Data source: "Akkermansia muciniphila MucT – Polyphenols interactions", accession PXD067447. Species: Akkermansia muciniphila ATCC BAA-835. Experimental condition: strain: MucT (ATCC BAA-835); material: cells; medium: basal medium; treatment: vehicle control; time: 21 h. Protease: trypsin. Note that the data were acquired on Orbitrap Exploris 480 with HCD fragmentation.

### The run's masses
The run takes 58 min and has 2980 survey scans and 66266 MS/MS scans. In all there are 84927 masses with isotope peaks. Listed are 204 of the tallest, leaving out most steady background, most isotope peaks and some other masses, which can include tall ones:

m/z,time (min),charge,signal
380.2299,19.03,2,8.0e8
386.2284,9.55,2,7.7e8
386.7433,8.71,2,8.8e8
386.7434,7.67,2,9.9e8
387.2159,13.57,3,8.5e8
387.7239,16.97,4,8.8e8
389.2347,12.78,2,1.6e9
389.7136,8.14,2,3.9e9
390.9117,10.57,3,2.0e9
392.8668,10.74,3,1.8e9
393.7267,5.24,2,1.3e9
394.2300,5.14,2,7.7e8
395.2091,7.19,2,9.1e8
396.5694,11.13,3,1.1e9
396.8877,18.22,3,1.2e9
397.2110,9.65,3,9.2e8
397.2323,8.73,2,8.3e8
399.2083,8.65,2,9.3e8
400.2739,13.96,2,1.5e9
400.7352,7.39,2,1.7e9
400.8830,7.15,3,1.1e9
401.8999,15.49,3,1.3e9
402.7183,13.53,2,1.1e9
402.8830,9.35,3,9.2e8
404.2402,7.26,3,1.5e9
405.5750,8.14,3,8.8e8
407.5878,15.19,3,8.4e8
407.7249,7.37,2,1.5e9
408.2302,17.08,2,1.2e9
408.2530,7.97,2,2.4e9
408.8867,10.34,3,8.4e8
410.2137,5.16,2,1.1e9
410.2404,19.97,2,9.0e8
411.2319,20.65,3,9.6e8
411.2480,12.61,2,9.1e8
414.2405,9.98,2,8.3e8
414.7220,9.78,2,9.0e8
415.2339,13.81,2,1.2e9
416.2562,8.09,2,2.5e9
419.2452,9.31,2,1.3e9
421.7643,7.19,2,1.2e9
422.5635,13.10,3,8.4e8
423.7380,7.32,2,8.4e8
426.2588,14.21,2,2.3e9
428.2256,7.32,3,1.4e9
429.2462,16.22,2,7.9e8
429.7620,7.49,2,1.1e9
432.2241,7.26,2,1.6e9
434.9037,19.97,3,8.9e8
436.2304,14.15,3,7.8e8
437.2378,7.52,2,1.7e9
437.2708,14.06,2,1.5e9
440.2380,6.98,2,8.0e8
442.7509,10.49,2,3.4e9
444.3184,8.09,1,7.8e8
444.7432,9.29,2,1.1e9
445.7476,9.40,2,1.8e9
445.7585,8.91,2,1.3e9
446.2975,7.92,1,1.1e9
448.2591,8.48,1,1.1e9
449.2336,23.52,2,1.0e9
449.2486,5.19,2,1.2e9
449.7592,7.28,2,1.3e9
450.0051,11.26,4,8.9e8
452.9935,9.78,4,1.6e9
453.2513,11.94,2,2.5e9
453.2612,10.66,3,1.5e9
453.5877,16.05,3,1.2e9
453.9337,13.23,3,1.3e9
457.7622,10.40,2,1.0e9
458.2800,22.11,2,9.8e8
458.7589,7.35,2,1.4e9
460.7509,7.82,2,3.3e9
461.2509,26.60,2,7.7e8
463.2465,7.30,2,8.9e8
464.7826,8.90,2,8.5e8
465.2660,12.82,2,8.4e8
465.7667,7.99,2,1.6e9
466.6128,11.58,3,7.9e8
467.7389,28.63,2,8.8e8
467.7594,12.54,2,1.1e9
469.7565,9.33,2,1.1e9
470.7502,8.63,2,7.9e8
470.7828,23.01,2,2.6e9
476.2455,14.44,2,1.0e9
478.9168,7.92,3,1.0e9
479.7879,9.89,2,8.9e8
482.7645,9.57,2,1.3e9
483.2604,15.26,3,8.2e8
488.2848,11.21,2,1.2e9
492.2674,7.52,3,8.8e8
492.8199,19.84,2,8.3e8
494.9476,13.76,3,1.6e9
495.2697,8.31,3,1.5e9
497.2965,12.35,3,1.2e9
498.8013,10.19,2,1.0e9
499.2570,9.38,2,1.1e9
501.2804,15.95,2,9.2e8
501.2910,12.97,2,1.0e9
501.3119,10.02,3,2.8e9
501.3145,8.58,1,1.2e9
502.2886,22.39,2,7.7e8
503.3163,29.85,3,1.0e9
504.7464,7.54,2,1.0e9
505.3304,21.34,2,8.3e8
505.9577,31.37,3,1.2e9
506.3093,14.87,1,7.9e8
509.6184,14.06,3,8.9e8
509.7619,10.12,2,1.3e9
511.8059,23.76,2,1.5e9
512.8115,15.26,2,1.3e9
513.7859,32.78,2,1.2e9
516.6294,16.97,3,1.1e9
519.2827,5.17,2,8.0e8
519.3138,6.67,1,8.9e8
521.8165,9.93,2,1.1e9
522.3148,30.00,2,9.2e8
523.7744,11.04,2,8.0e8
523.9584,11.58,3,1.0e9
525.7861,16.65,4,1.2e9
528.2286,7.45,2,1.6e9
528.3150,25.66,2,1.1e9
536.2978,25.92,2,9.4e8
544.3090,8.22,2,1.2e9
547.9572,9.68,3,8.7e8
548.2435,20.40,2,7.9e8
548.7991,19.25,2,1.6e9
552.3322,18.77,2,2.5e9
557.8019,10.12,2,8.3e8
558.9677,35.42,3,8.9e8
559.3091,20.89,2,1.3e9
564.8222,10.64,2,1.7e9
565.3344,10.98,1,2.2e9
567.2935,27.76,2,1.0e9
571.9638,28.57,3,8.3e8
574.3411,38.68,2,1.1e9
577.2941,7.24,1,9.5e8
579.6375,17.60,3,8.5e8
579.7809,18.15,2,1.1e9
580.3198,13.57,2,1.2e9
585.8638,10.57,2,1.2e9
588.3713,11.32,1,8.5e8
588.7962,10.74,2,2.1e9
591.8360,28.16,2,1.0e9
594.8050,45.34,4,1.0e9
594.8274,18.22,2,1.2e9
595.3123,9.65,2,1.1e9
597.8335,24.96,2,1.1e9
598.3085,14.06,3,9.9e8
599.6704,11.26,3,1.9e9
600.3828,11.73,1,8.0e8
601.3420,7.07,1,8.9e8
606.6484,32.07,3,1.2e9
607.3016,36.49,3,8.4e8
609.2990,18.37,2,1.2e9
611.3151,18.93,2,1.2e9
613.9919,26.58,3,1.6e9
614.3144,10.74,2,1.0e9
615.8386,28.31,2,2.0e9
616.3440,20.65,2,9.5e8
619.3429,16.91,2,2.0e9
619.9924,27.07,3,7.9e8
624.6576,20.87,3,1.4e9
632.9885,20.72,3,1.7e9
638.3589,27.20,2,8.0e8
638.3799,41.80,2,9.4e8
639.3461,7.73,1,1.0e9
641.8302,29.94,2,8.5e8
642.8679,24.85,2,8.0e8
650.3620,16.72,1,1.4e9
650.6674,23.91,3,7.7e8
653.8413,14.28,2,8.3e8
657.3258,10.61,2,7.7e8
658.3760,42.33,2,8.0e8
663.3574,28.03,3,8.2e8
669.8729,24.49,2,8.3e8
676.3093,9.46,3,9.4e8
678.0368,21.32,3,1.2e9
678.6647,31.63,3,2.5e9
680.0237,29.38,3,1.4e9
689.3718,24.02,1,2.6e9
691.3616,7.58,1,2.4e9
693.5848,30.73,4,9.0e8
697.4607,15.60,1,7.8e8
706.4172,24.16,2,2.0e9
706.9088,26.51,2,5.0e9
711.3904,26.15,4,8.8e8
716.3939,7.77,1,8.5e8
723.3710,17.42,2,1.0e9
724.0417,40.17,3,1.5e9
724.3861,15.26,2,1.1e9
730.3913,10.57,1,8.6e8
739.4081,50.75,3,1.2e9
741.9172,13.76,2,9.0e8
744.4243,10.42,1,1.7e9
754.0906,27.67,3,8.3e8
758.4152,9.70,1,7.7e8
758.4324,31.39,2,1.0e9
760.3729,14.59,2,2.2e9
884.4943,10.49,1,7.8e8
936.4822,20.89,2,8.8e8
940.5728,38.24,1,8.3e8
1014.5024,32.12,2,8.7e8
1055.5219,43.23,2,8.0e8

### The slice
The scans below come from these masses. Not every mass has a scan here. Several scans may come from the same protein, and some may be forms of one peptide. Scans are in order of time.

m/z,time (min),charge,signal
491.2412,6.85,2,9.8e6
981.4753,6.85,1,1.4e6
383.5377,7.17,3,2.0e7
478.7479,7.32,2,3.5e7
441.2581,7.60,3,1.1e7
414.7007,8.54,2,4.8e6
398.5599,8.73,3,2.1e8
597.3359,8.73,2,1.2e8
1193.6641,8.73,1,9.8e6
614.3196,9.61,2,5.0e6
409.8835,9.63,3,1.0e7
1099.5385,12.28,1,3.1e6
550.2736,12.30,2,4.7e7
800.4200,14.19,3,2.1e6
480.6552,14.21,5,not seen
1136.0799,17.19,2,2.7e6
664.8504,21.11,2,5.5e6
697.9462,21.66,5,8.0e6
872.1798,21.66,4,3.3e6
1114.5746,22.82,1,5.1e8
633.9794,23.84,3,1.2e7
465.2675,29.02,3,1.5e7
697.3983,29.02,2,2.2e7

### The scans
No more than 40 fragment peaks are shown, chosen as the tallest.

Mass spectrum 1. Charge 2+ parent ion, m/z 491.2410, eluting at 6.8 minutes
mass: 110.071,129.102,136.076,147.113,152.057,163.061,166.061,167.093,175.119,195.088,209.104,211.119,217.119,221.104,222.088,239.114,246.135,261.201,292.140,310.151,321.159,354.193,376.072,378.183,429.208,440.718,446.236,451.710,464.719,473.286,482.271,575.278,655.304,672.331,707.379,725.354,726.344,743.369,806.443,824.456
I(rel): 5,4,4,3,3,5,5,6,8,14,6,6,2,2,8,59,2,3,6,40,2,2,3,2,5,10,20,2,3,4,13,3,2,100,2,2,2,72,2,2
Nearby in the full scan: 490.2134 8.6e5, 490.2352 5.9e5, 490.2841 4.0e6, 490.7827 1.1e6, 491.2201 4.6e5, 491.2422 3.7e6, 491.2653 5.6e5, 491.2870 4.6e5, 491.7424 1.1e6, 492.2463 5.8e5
Assigned peaks: imm H 110.07 | y1 175.12 | internal-HA 209.10 | a2 211.12 | b2-H2O 221.10 | b2 239.11 | b3-H2O 292.14 | b3 310.15 | y4-NH3 429.21 | y8^2+ 440.72 | y4 446.24 | y5 575.28 | y6-NH3 655.30 | y6 672.33 | y7-H2O 725.35 | y7-NH3 726.34 | y7 743.37
Suggested sequence: THAPEPSSR
Certainty: 0.99
Not ruled out: n/a
From: Uncharacterized protein (Amuc_1787, B2UMP9)

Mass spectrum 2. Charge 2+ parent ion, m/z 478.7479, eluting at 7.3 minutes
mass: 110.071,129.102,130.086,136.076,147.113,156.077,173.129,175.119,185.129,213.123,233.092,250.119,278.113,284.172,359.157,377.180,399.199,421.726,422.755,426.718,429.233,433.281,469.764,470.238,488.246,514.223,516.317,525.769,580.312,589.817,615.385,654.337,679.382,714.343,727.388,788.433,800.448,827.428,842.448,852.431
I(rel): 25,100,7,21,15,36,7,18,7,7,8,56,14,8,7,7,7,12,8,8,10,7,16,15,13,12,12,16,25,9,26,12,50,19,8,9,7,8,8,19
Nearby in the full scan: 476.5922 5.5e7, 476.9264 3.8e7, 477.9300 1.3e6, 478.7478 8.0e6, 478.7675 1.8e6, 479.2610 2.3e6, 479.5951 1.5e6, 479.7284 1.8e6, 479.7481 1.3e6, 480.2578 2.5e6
Assigned peaks: y1-H2O 129.10 | y1-NH3 130.09 | imm Y 136.08 | y1 147.11 | a2 250.12 | b2 278.11 | b3 377.18 | y7^2+ 421.73 | y4 433.28 | precursor-NH3^2+ 470.24 | y5-CH4SO 516.32 | y5 580.31 | y6-CH4SO 615.39 | y6 679.38 | y7 842.45
Suggested sequence: NYVM[Oxidation]ASKK
Certainty: 0.99
Not ruled out: n/a
From: Lipoprotein (Amuc_0700, B2UQ02)

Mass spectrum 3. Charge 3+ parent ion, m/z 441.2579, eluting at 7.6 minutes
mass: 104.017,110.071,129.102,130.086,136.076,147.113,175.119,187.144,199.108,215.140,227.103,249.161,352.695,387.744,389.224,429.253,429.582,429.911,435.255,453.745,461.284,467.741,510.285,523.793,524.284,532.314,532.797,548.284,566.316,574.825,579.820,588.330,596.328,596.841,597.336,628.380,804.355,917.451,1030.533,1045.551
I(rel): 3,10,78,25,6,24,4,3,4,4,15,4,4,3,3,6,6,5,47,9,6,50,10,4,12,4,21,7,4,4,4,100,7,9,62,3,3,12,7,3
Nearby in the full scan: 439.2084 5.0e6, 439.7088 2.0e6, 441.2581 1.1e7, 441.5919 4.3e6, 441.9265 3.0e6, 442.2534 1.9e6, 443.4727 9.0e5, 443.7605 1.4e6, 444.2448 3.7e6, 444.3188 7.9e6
Assigned peaks: y1-H2O 129.10 | y1-NH3 130.09 | imm Y 136.08 | y1 147.11 | a2 249.16 | b5^2+ 352.70 | y6^2+ 387.74 | precursor-H2O^3+ 435.26 | b7^2+ 467.74 | b8^2+ 524.28 | b4 548.28 | b9-NH3^2+ 579.82 | b9^2+ 588.33 | y9-NH3^2+ 596.33 | b7-NH3 917.45 | b8-NH3 1030.53
Suggested sequence: LYRDRTEIKK
Certainty: 0.85
Not ruled out: n/a
From: Lipoprotein (Amuc_0700, B2UQ02)

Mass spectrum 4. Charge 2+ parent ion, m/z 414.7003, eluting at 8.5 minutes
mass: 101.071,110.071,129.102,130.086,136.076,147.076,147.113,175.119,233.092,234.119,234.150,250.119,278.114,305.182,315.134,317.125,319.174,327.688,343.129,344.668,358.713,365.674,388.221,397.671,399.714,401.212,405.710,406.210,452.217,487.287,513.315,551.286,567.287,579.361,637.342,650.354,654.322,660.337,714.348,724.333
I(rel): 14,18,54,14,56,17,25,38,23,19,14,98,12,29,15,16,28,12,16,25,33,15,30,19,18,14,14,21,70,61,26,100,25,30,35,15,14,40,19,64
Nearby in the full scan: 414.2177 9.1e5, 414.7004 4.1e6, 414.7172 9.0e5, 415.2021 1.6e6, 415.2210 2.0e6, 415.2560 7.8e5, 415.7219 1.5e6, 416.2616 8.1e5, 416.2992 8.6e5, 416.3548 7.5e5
Compared with scan 2, this peptide measures about 128.10 Da lighter. The peaks in common include that scan's b2 and y1. Moved by the same mass: scan 2's y4 to 305.18 (y3 here), y5 to 452.22 (y4 here), y6 to 551.29 (y5 here), y7 to 714.35 (y6 here).
Assigned peaks: y1-H2O 129.10 | y1-NH3 130.09 | imm Y 136.08 | y1 147.11 | a2 250.12 | b2 278.11 | y3 305.18 | y4-CH4SO 388.22 | y4 452.22 | y5-CH4SO 487.29 | y5 551.29 | y6-CH4SO 650.35 | y6 714.35
Suggested sequence: NYVM[Oxidation]ASK
Certainty: 0.99
Not ruled out: n/a
From: Lipoprotein (Amuc_0700, B2UQ02)

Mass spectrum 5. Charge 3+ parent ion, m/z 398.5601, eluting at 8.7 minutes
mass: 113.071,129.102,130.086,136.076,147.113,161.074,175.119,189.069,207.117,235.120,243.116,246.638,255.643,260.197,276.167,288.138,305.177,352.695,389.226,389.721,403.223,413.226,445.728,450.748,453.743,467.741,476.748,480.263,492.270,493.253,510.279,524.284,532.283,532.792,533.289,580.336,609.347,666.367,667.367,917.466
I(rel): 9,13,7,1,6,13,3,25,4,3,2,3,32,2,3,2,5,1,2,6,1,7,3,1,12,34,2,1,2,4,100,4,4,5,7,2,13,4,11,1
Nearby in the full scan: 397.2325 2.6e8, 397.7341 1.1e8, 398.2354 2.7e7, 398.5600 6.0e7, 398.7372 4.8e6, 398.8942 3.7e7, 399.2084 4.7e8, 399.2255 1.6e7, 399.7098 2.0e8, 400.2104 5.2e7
Against scan 3, this peptide measures about 128.09 Da lighter. The peaks in common include that scan's b5^2+, b7^2+, b8^2+ and y1.
Assigned peaks: y1-H2O 129.10 | y1-NH3 130.09 | imm Y 136.08 | y1 147.11 | y2 260.20 | b5^2+ 352.70 | b6^2+ 403.22 | y7-NH3^2+ 450.75 | b7^2+ 467.74 | b8^2+ 524.28 | y8-NH3^2+ 532.28
Suggested sequence: LYRDRTEIK
Certainty: 0.99
Not ruled out: n/a
From: Lipoprotein (Amuc_0700, B2UQ02)
Probable co-eluting peptide: GMVPHTR, 2+, precursor 399.21. Ions: y1 175.12 | b2 189.07 | y2 276.17 | b3 288.14 | y3 413.23 | y4 510.28 | y5 609.35

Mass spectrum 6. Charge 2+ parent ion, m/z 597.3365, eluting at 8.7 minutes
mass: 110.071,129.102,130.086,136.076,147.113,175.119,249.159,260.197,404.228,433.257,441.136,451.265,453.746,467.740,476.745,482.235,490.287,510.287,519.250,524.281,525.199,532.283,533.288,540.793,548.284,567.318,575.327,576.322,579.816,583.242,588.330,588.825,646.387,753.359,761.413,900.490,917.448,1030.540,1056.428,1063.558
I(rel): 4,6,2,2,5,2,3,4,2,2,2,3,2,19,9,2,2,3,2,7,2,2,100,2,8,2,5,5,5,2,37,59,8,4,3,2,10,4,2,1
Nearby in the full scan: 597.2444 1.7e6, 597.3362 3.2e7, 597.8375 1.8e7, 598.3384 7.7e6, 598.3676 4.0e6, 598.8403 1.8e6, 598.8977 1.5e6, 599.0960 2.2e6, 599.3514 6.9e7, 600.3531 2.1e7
Same neutral mass as scan 5, in a different charge state and at about the same time. Shared peaks include scan 5's b7^2+, b8^2+, y1 and y2.
Assigned peaks: y1-H2O 129.10 | y1-NH3 130.09 | imm Y 136.08 | y1 147.11 | a2 249.16 | y2 260.20 | b3 433.26 | b7^2+ 467.74 | y4 490.29 | b8^2+ 524.28 | y8-NH3^2+ 532.28 | y8^2+ 540.79 | b4 548.28 | precursor-H2O^2+ 588.33 | precursor-NH3^2+ 588.83 | y5 646.39 | y6 761.41 | y7-NH3 900.49 | b7-NH3 917.45 | y8-NH3 1063.56
Suggested sequence: LYRDRTEIK
Certainty: 0.99
Not ruled out: n/a
From: Lipoprotein (Amuc_0700, B2UQ02)

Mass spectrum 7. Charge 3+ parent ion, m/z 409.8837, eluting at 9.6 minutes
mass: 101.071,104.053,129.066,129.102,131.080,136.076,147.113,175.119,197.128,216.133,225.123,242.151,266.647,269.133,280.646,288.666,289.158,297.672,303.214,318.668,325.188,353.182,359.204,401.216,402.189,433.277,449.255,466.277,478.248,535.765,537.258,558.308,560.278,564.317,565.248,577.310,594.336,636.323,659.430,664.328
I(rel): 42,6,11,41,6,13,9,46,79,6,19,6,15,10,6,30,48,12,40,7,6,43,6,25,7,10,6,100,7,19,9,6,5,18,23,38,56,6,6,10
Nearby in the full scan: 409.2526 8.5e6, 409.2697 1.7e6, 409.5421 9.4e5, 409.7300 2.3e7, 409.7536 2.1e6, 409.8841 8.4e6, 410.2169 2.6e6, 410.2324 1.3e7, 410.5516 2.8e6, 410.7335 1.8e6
Assigned peaks: imm M 104.05 | y1-H2O 129.10 | imm Y 136.08 | y1 147.11 | b3 402.19 | y4 433.28 | a4 537.26 | y5 564.32 | b4 565.25 | b5 664.33
Suggested sequence: MRNYVMASKK
Certainty: 0.90
Not ruled out: n/a
From: Lipoprotein (Amuc_0700, B2UQ02)

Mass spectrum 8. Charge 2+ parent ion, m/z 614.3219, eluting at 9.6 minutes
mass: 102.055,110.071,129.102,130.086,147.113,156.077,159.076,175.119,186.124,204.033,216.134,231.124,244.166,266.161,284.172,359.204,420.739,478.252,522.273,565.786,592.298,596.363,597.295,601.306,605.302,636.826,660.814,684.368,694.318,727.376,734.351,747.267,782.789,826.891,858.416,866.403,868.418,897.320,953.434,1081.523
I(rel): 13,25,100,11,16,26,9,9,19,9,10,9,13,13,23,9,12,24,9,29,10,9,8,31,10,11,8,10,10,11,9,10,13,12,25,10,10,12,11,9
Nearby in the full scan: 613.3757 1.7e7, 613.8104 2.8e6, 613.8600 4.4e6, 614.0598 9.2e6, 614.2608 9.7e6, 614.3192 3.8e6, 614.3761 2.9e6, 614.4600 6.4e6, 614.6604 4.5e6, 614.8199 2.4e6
Assigned peaks: y1-H2O 129.10 | y1-NH3 130.09 | y1 147.11 | b7 866.40 | b8 953.43 | b9 1081.52
Suggested sequence: MRNYVMASKK
Certainty: 0.90
Not ruled out: n/a
From: Lipoprotein (Amuc_0700, B2UQ02)

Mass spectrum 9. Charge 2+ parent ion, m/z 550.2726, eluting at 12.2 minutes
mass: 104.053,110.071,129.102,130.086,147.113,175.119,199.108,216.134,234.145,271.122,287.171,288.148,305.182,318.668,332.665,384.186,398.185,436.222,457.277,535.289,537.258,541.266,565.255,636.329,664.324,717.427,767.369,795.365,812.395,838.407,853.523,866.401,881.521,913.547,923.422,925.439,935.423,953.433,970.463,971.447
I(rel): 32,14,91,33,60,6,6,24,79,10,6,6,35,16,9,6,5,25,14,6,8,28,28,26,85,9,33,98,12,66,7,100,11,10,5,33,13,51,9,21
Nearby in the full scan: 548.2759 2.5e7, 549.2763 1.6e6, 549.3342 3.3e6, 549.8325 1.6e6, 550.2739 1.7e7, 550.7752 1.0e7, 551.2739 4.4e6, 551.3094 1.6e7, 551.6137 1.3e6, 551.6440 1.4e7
Against scan 8, the neutral mass is about 128.10 Da lighter. Recurring here: that scan's b7, b8 and y1.
Assigned peaks: imm M 104.05 | y1-H2O 129.10 | y1-NH3 130.09 | y1 147.11 | y2-H2O 216.13 | y2 234.15 | b2-NH3 271.12 | y3-H2O 287.17 | b2 288.15 | y3 305.18 | b5^2+ 332.67 | b6^2+ 398.19 | y4 436.22 | y5 535.29 | a4 537.26 | precursor-H2O^2+ 541.27 | b4 565.26 | a5 636.33 | b5 664.32 | a6 767.37 | b6 795.37 | y7 812.40 | a7 838.41 | b7 866.40 | a8 925.44 | b8-H2O 935.42 | b8 953.43
Suggested sequence: MRNYVMASK
Certainty: 0.99
Not ruled out: n/a
From: Lipoprotein (Amuc_0700, B2UQ02)

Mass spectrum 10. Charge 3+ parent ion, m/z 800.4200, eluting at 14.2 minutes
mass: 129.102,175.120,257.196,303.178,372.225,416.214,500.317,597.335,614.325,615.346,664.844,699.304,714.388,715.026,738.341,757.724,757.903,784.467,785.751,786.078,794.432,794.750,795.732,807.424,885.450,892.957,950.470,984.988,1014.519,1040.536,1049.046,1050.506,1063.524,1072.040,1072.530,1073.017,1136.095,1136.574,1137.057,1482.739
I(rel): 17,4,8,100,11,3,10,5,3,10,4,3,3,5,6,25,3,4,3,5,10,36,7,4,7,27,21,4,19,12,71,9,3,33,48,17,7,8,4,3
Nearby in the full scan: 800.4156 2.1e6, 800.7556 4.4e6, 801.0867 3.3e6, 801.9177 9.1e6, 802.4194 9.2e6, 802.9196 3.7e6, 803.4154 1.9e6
Assigned peaks: b2^2+ 129.10 | y1 175.12 | b2 257.20 | y2 303.18 | b3 372.23 | b4 500.32 | b5-H2O 597.34 | y11^2+ 614.33 | b5 615.35 | y12^2+ 664.84 | y13^2+ 714.39 | y19^3+ 715.03 | y20^3+ 757.72 | b13^2+ 757.90 | precursor-NH3^3+ 794.75 | y14^2+ 807.42 | y8 885.45 | y16^2+ 892.96 | y17^2+ 950.47 | y18^2+ 1014.52 | b19-NH3^2+ 1040.54 | b19^2+ 1049.05 | y19-NH3^2+ 1063.52 | y19^2+ 1072.04 | y20^2+ 1136.10
Suggested sequence: KKDKDGNWVTSVRPTTPADQR
Certainty: 0.99
Not ruled out: n/a
From: Lipoprotein (Amuc_0700, B2UQ02)

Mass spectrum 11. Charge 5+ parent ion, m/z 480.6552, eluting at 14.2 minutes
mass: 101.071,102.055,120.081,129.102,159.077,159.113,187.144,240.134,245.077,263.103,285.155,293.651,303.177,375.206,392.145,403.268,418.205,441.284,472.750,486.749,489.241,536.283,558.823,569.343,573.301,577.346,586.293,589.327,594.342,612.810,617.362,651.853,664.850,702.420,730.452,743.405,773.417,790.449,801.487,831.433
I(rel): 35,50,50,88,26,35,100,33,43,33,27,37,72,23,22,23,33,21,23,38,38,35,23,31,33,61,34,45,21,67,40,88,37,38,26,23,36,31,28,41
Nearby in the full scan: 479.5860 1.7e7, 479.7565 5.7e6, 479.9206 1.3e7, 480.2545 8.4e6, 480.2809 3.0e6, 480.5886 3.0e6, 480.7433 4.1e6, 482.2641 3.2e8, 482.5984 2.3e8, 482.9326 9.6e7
The same neutral mass as scan 10, in a different charge state and at about the same time. Recurring here: that scan's b2^2+, y2 and y12^2+.
Assigned peaks: imm Q 101.07 | b2^2+ 129.10 | y5^2+ 293.65 | y2 303.18 | y3 418.21 | b8^2+ 486.75 | y4 489.24 | b9^2+ 536.28 | y5 586.29 | y12^2+ 664.85
Suggested sequence: KKDKDGNWVTSVRPTTPADQR
Certainty: 0.90
Not ruled out: n/a
From: Lipoprotein (Amuc_0700, B2UQ02)

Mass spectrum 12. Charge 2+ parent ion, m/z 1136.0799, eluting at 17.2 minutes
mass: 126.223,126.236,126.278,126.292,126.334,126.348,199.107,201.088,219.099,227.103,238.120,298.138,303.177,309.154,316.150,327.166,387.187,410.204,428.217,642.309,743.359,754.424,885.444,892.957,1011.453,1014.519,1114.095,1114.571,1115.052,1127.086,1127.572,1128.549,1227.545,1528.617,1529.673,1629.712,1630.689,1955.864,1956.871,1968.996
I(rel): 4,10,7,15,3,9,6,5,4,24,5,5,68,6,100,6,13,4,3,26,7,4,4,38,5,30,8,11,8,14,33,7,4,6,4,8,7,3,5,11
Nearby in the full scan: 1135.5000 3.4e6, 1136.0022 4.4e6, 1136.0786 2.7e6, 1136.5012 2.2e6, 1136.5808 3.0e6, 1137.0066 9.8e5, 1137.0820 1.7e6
Relative to scan 10, the neutral mass is about 128.09 Da lighter. The peaks in common include that scan's y2, y8, y16^2+ and y18^2+.
Assigned peaks: internal-PT 199.11 | b2-NH3 227.10 | y2 303.18 | y8 885.44 | y16^2+ 892.96 | y18^2+ 1014.52 | precursor-NH3^2+ 1127.57 | b18 1969.00
Suggested sequence: KDKDGNWVTSVRPTTPADQR
Certainty: 0.60
Not ruled out: n/a
From: Lipoprotein (Amuc_0700, B2UQ02), if the peptide is right
Probable co-eluting peptide: YSNKSEETASETAETPASAPEA, 2+, precursor 1135.50. Ions: y2 219.10 | y3 316.15 | y4 387.19 | y7 642.31 | y8 743.36

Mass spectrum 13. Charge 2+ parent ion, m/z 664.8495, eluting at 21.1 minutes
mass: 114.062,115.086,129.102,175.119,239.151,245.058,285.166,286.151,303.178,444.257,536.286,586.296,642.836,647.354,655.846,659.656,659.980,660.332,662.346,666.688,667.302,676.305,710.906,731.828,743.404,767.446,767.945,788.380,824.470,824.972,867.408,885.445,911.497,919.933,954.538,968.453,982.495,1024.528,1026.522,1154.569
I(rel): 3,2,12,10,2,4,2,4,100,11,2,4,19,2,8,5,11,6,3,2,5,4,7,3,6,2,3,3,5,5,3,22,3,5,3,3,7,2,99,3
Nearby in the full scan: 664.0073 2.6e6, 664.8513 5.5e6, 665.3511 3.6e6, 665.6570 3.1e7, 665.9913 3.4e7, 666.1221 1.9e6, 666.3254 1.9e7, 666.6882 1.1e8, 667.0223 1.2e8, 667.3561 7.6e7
Compared with scan 10, the neutral mass is about 1070.55 Da lighter. Recurring here: that scan's y1, y2 and y8.
Assigned peaks: y1 175.12 | y2-H2O 285.17 | y2-NH3 286.15 | y2 303.18 | b4 444.26 | y5 586.30 | precursor-H2O^2+ 655.85 | b7 743.40 | y8 885.45 | b9 911.50 | y9-NH3 1024.53 | b10 1026.52 | b11 1154.57
Suggested sequence: TSVRPTTPADQR
Certainty: 0.99
Not ruled out: n/a
From: Lipoprotein (Amuc_0700, B2UQ02)

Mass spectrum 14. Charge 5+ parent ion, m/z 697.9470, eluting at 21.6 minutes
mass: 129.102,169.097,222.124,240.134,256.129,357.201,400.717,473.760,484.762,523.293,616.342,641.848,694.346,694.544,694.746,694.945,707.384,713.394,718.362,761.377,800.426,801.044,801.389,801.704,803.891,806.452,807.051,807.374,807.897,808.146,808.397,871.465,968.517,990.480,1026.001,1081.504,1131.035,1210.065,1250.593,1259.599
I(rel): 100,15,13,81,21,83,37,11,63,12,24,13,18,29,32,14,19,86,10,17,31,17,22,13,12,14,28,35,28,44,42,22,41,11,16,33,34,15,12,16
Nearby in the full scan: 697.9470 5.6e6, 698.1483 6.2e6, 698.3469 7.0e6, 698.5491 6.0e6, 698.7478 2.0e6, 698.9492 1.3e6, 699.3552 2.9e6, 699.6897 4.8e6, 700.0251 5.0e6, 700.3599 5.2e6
Assigned peaks: b3-H2O^2+ 169.10 | b2-H2O 240.13 | internal-PAS 256.13 | y6^2+ 357.20 | y7^2+ 400.72 | b9-H2O^2+ 473.76 | y9^2+ 484.76 | b10-H2O^2+ 523.29 | y5 616.34 | precursor-H2O^5+ 694.35 | precursor-NH3^5+ 694.54 | precursor-NH3^5+ M+1 694.75 | precursor-NH3^5+ M+2 694.95 | y6 713.39 | b14^2+ 718.36 | y14^2+ 761.38 | y7 800.43 | b23^3+ 807.05 | y8 871.47 | y9 968.52 | y18^2+ 990.48 | y19^2+ 1026.00 | y21-NH3^2+ 1081.50 | b23^2+ 1210.07 | b24-H2O^2+ 1250.59 | b24^2+ 1259.60
Suggested sequence: EKPERPAGVVEDGAAEETVHMADVPASPSEKPR
Certainty: 0.90
Not ruled out: n/a
From: Uncharacterized protein (Amuc_1787, B2UMP9)

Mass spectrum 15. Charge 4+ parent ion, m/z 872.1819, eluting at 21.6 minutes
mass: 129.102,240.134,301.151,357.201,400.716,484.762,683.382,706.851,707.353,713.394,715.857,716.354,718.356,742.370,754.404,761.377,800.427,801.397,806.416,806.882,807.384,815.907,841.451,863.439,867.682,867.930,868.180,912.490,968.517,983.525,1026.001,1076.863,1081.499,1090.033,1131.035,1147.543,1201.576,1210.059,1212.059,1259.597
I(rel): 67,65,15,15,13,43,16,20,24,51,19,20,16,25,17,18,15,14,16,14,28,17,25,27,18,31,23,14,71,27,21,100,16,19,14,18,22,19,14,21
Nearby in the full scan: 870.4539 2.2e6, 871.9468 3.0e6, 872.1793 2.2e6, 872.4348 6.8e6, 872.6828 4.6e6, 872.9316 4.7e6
The same neutral mass as scan 14, in a different charge state and at about the same time. Shared peaks include scan 14's y6, y6^2+, y7, y7^2+, y9, y9^2+, y14^2+ and y19^2+.
Assigned peaks: b2-H2O 240.13 | y6^2+ 357.20 | y7^2+ 400.72 | y9^2+ 484.76 | y6 713.39 | b14^2+ 718.36 | y14^2+ 761.38 | y7 800.43 | precursor-H2O^4+ 867.68 | precursor-NH3^4+ 867.93 | precursor-NH3^4+ M+1 868.18 | y9 968.52 | y19^2+ 1026.00 | y31^3+ 1076.86 | y21^2+ 1090.03 | y22^2+ 1147.54 | b23^2+ 1210.06 | y23^2+ 1212.06 | b24^2+ 1259.60
Suggested sequence: EKPERPAGVVEDGAAEETVHMADVPASPSEKPR
Certainty: 0.90
Not ruled out: n/a
From: Uncharacterized protein (Amuc_1787, B2UMP9)

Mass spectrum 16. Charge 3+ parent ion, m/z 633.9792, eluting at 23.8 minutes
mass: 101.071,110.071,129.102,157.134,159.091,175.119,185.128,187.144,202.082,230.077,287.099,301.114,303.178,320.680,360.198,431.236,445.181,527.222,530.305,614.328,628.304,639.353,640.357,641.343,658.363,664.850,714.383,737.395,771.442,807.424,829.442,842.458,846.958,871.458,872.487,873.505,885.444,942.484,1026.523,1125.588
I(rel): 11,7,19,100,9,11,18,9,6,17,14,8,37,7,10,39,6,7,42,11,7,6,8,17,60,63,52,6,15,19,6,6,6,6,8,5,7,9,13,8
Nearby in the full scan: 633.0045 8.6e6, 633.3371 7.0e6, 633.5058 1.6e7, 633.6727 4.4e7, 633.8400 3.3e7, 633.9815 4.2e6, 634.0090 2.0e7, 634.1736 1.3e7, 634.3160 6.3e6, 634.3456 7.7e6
Relative to scan 10, the neutral mass is about 499.32 Da lighter. The peaks in common include scan 10's y1, y2, y8, y11^2+, y12^2+, y13^2+ and y14^2+.
Assigned peaks: imm Q 101.07 | imm W 159.09 | y1 175.12 | b3 287.10 | y2 303.18 | y11^2+ 614.33 | precursor-NH3^3+ 628.30 | y12^2+ 664.85 | y13^2+ 714.38 | y14^2+ 807.42 | y8 885.44
Suggested sequence: DGNWVTSVRPTTPADQR
Certainty: 0.90
Not ruled out: n/a
From: Lipoprotein (Amuc_0700, B2UQ02)

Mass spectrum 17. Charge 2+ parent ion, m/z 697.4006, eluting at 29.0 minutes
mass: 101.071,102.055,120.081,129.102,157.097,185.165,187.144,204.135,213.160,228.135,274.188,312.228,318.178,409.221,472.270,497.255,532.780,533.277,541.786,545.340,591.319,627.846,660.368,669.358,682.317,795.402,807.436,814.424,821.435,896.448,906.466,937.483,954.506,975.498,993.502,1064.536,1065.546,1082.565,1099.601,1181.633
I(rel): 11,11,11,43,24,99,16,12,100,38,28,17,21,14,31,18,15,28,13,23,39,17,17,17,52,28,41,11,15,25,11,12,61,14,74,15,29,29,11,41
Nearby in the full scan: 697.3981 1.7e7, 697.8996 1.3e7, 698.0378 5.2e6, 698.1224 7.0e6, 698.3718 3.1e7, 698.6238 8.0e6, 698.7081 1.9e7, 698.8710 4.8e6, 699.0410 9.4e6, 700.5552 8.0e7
Assigned peaks: imm Q 101.07 | imm F 120.08 | y1-H2O 129.10 | a2 185.17 | y2 204.14 | b2 213.16 | internal-VQ 228.14 | b3 312.23 | y3 318.18 | y9-H2O^2+ 532.78 | y9-NH3^2+ 533.28 | y9^2+ 541.79 | y5 545.34 | y10^2+ 591.32 | y6 660.37 | y7 807.44 | y8-NH3 937.48 | y8 954.51 | y9-NH3 1065.55 | y9 1082.57 | y10 1181.63
Suggested sequence: VIVQFFDKVNGK
Certainty: 0.99
Not ruled out: n/a
From: Uncharacterized protein (Amuc_1787, B2UMP9)

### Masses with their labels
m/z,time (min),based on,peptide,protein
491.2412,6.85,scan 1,THAPEPSSR,Uncharacterized protein (B2UMP9)
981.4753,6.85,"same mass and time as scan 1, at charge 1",THAPEPSSR,Uncharacterized protein (B2UMP9)
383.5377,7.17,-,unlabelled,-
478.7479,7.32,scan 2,NYVM[Oxidation]ASKK,Lipoprotein (B2UQ02)
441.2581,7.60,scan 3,LYRDRTEIKK,Lipoprotein (B2UQ02)
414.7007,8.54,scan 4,NYVM[Oxidation]ASK,Lipoprotein (B2UQ02)
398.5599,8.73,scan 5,LYRDRTEIK,Lipoprotein (B2UQ02)
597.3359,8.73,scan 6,LYRDRTEIK,Lipoprotein (B2UQ02)
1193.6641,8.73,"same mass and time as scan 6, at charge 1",LYRDRTEIK,Lipoprotein (B2UQ02)
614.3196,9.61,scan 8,MRNYVMASKK,Lipoprotein (B2UQ02)
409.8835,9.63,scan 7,MRNYVMASKK,Lipoprotein (B2UQ02)
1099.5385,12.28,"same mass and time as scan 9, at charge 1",MRNYVMASK,Lipoprotein (B2UQ02)
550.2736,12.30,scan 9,MRNYVMASK,Lipoprotein (B2UQ02)
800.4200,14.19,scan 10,KKDKDGNWVTSVRPTTPADQR,Lipoprotein (B2UQ02)
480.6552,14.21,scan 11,KKDKDGNWVTSVRPTTPADQR,Lipoprotein (B2UQ02)
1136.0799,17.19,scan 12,KDKDGNWVTSVRPTTPADQR (uncertain),"Lipoprotein (B2UQ02), if the peptide is right"
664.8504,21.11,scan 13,TSVRPTTPADQR,Lipoprotein (B2UQ02)
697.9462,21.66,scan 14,EKPERPAGVVEDGAAEETVHMADVPASPSEKPR,Uncharacterized protein (B2UMP9)
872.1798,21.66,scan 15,EKPERPAGVVEDGAAEETVHMADVPASPSEKPR,Uncharacterized protein (B2UMP9)
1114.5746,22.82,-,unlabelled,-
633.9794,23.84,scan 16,DGNWVTSVRPTTPADQR,Lipoprotein (B2UQ02)
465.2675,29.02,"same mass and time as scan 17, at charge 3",VIVQFFDKVNGK,Uncharacterized protein (B2UMP9)
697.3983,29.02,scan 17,VIVQFFDKVNGK,Uncharacterized protein (B2UMP9)

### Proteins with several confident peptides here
- Scans 1, 14, 15 and 17: 3 peptides of Uncharacterized protein (Amuc_1787, B2UMP9). These scans cover residues 61-93, 278-289 and 294-302 of its 403 residues.
- Scans 2, 3, 4, 5, 6, 7, 8, 9, 10, 11, 13 and 16: 9 peptides of Lipoprotein (Amuc_0700, B2UQ02). These scans cover residues 98-137 of its 139 residues. Scan 12 may belong here too.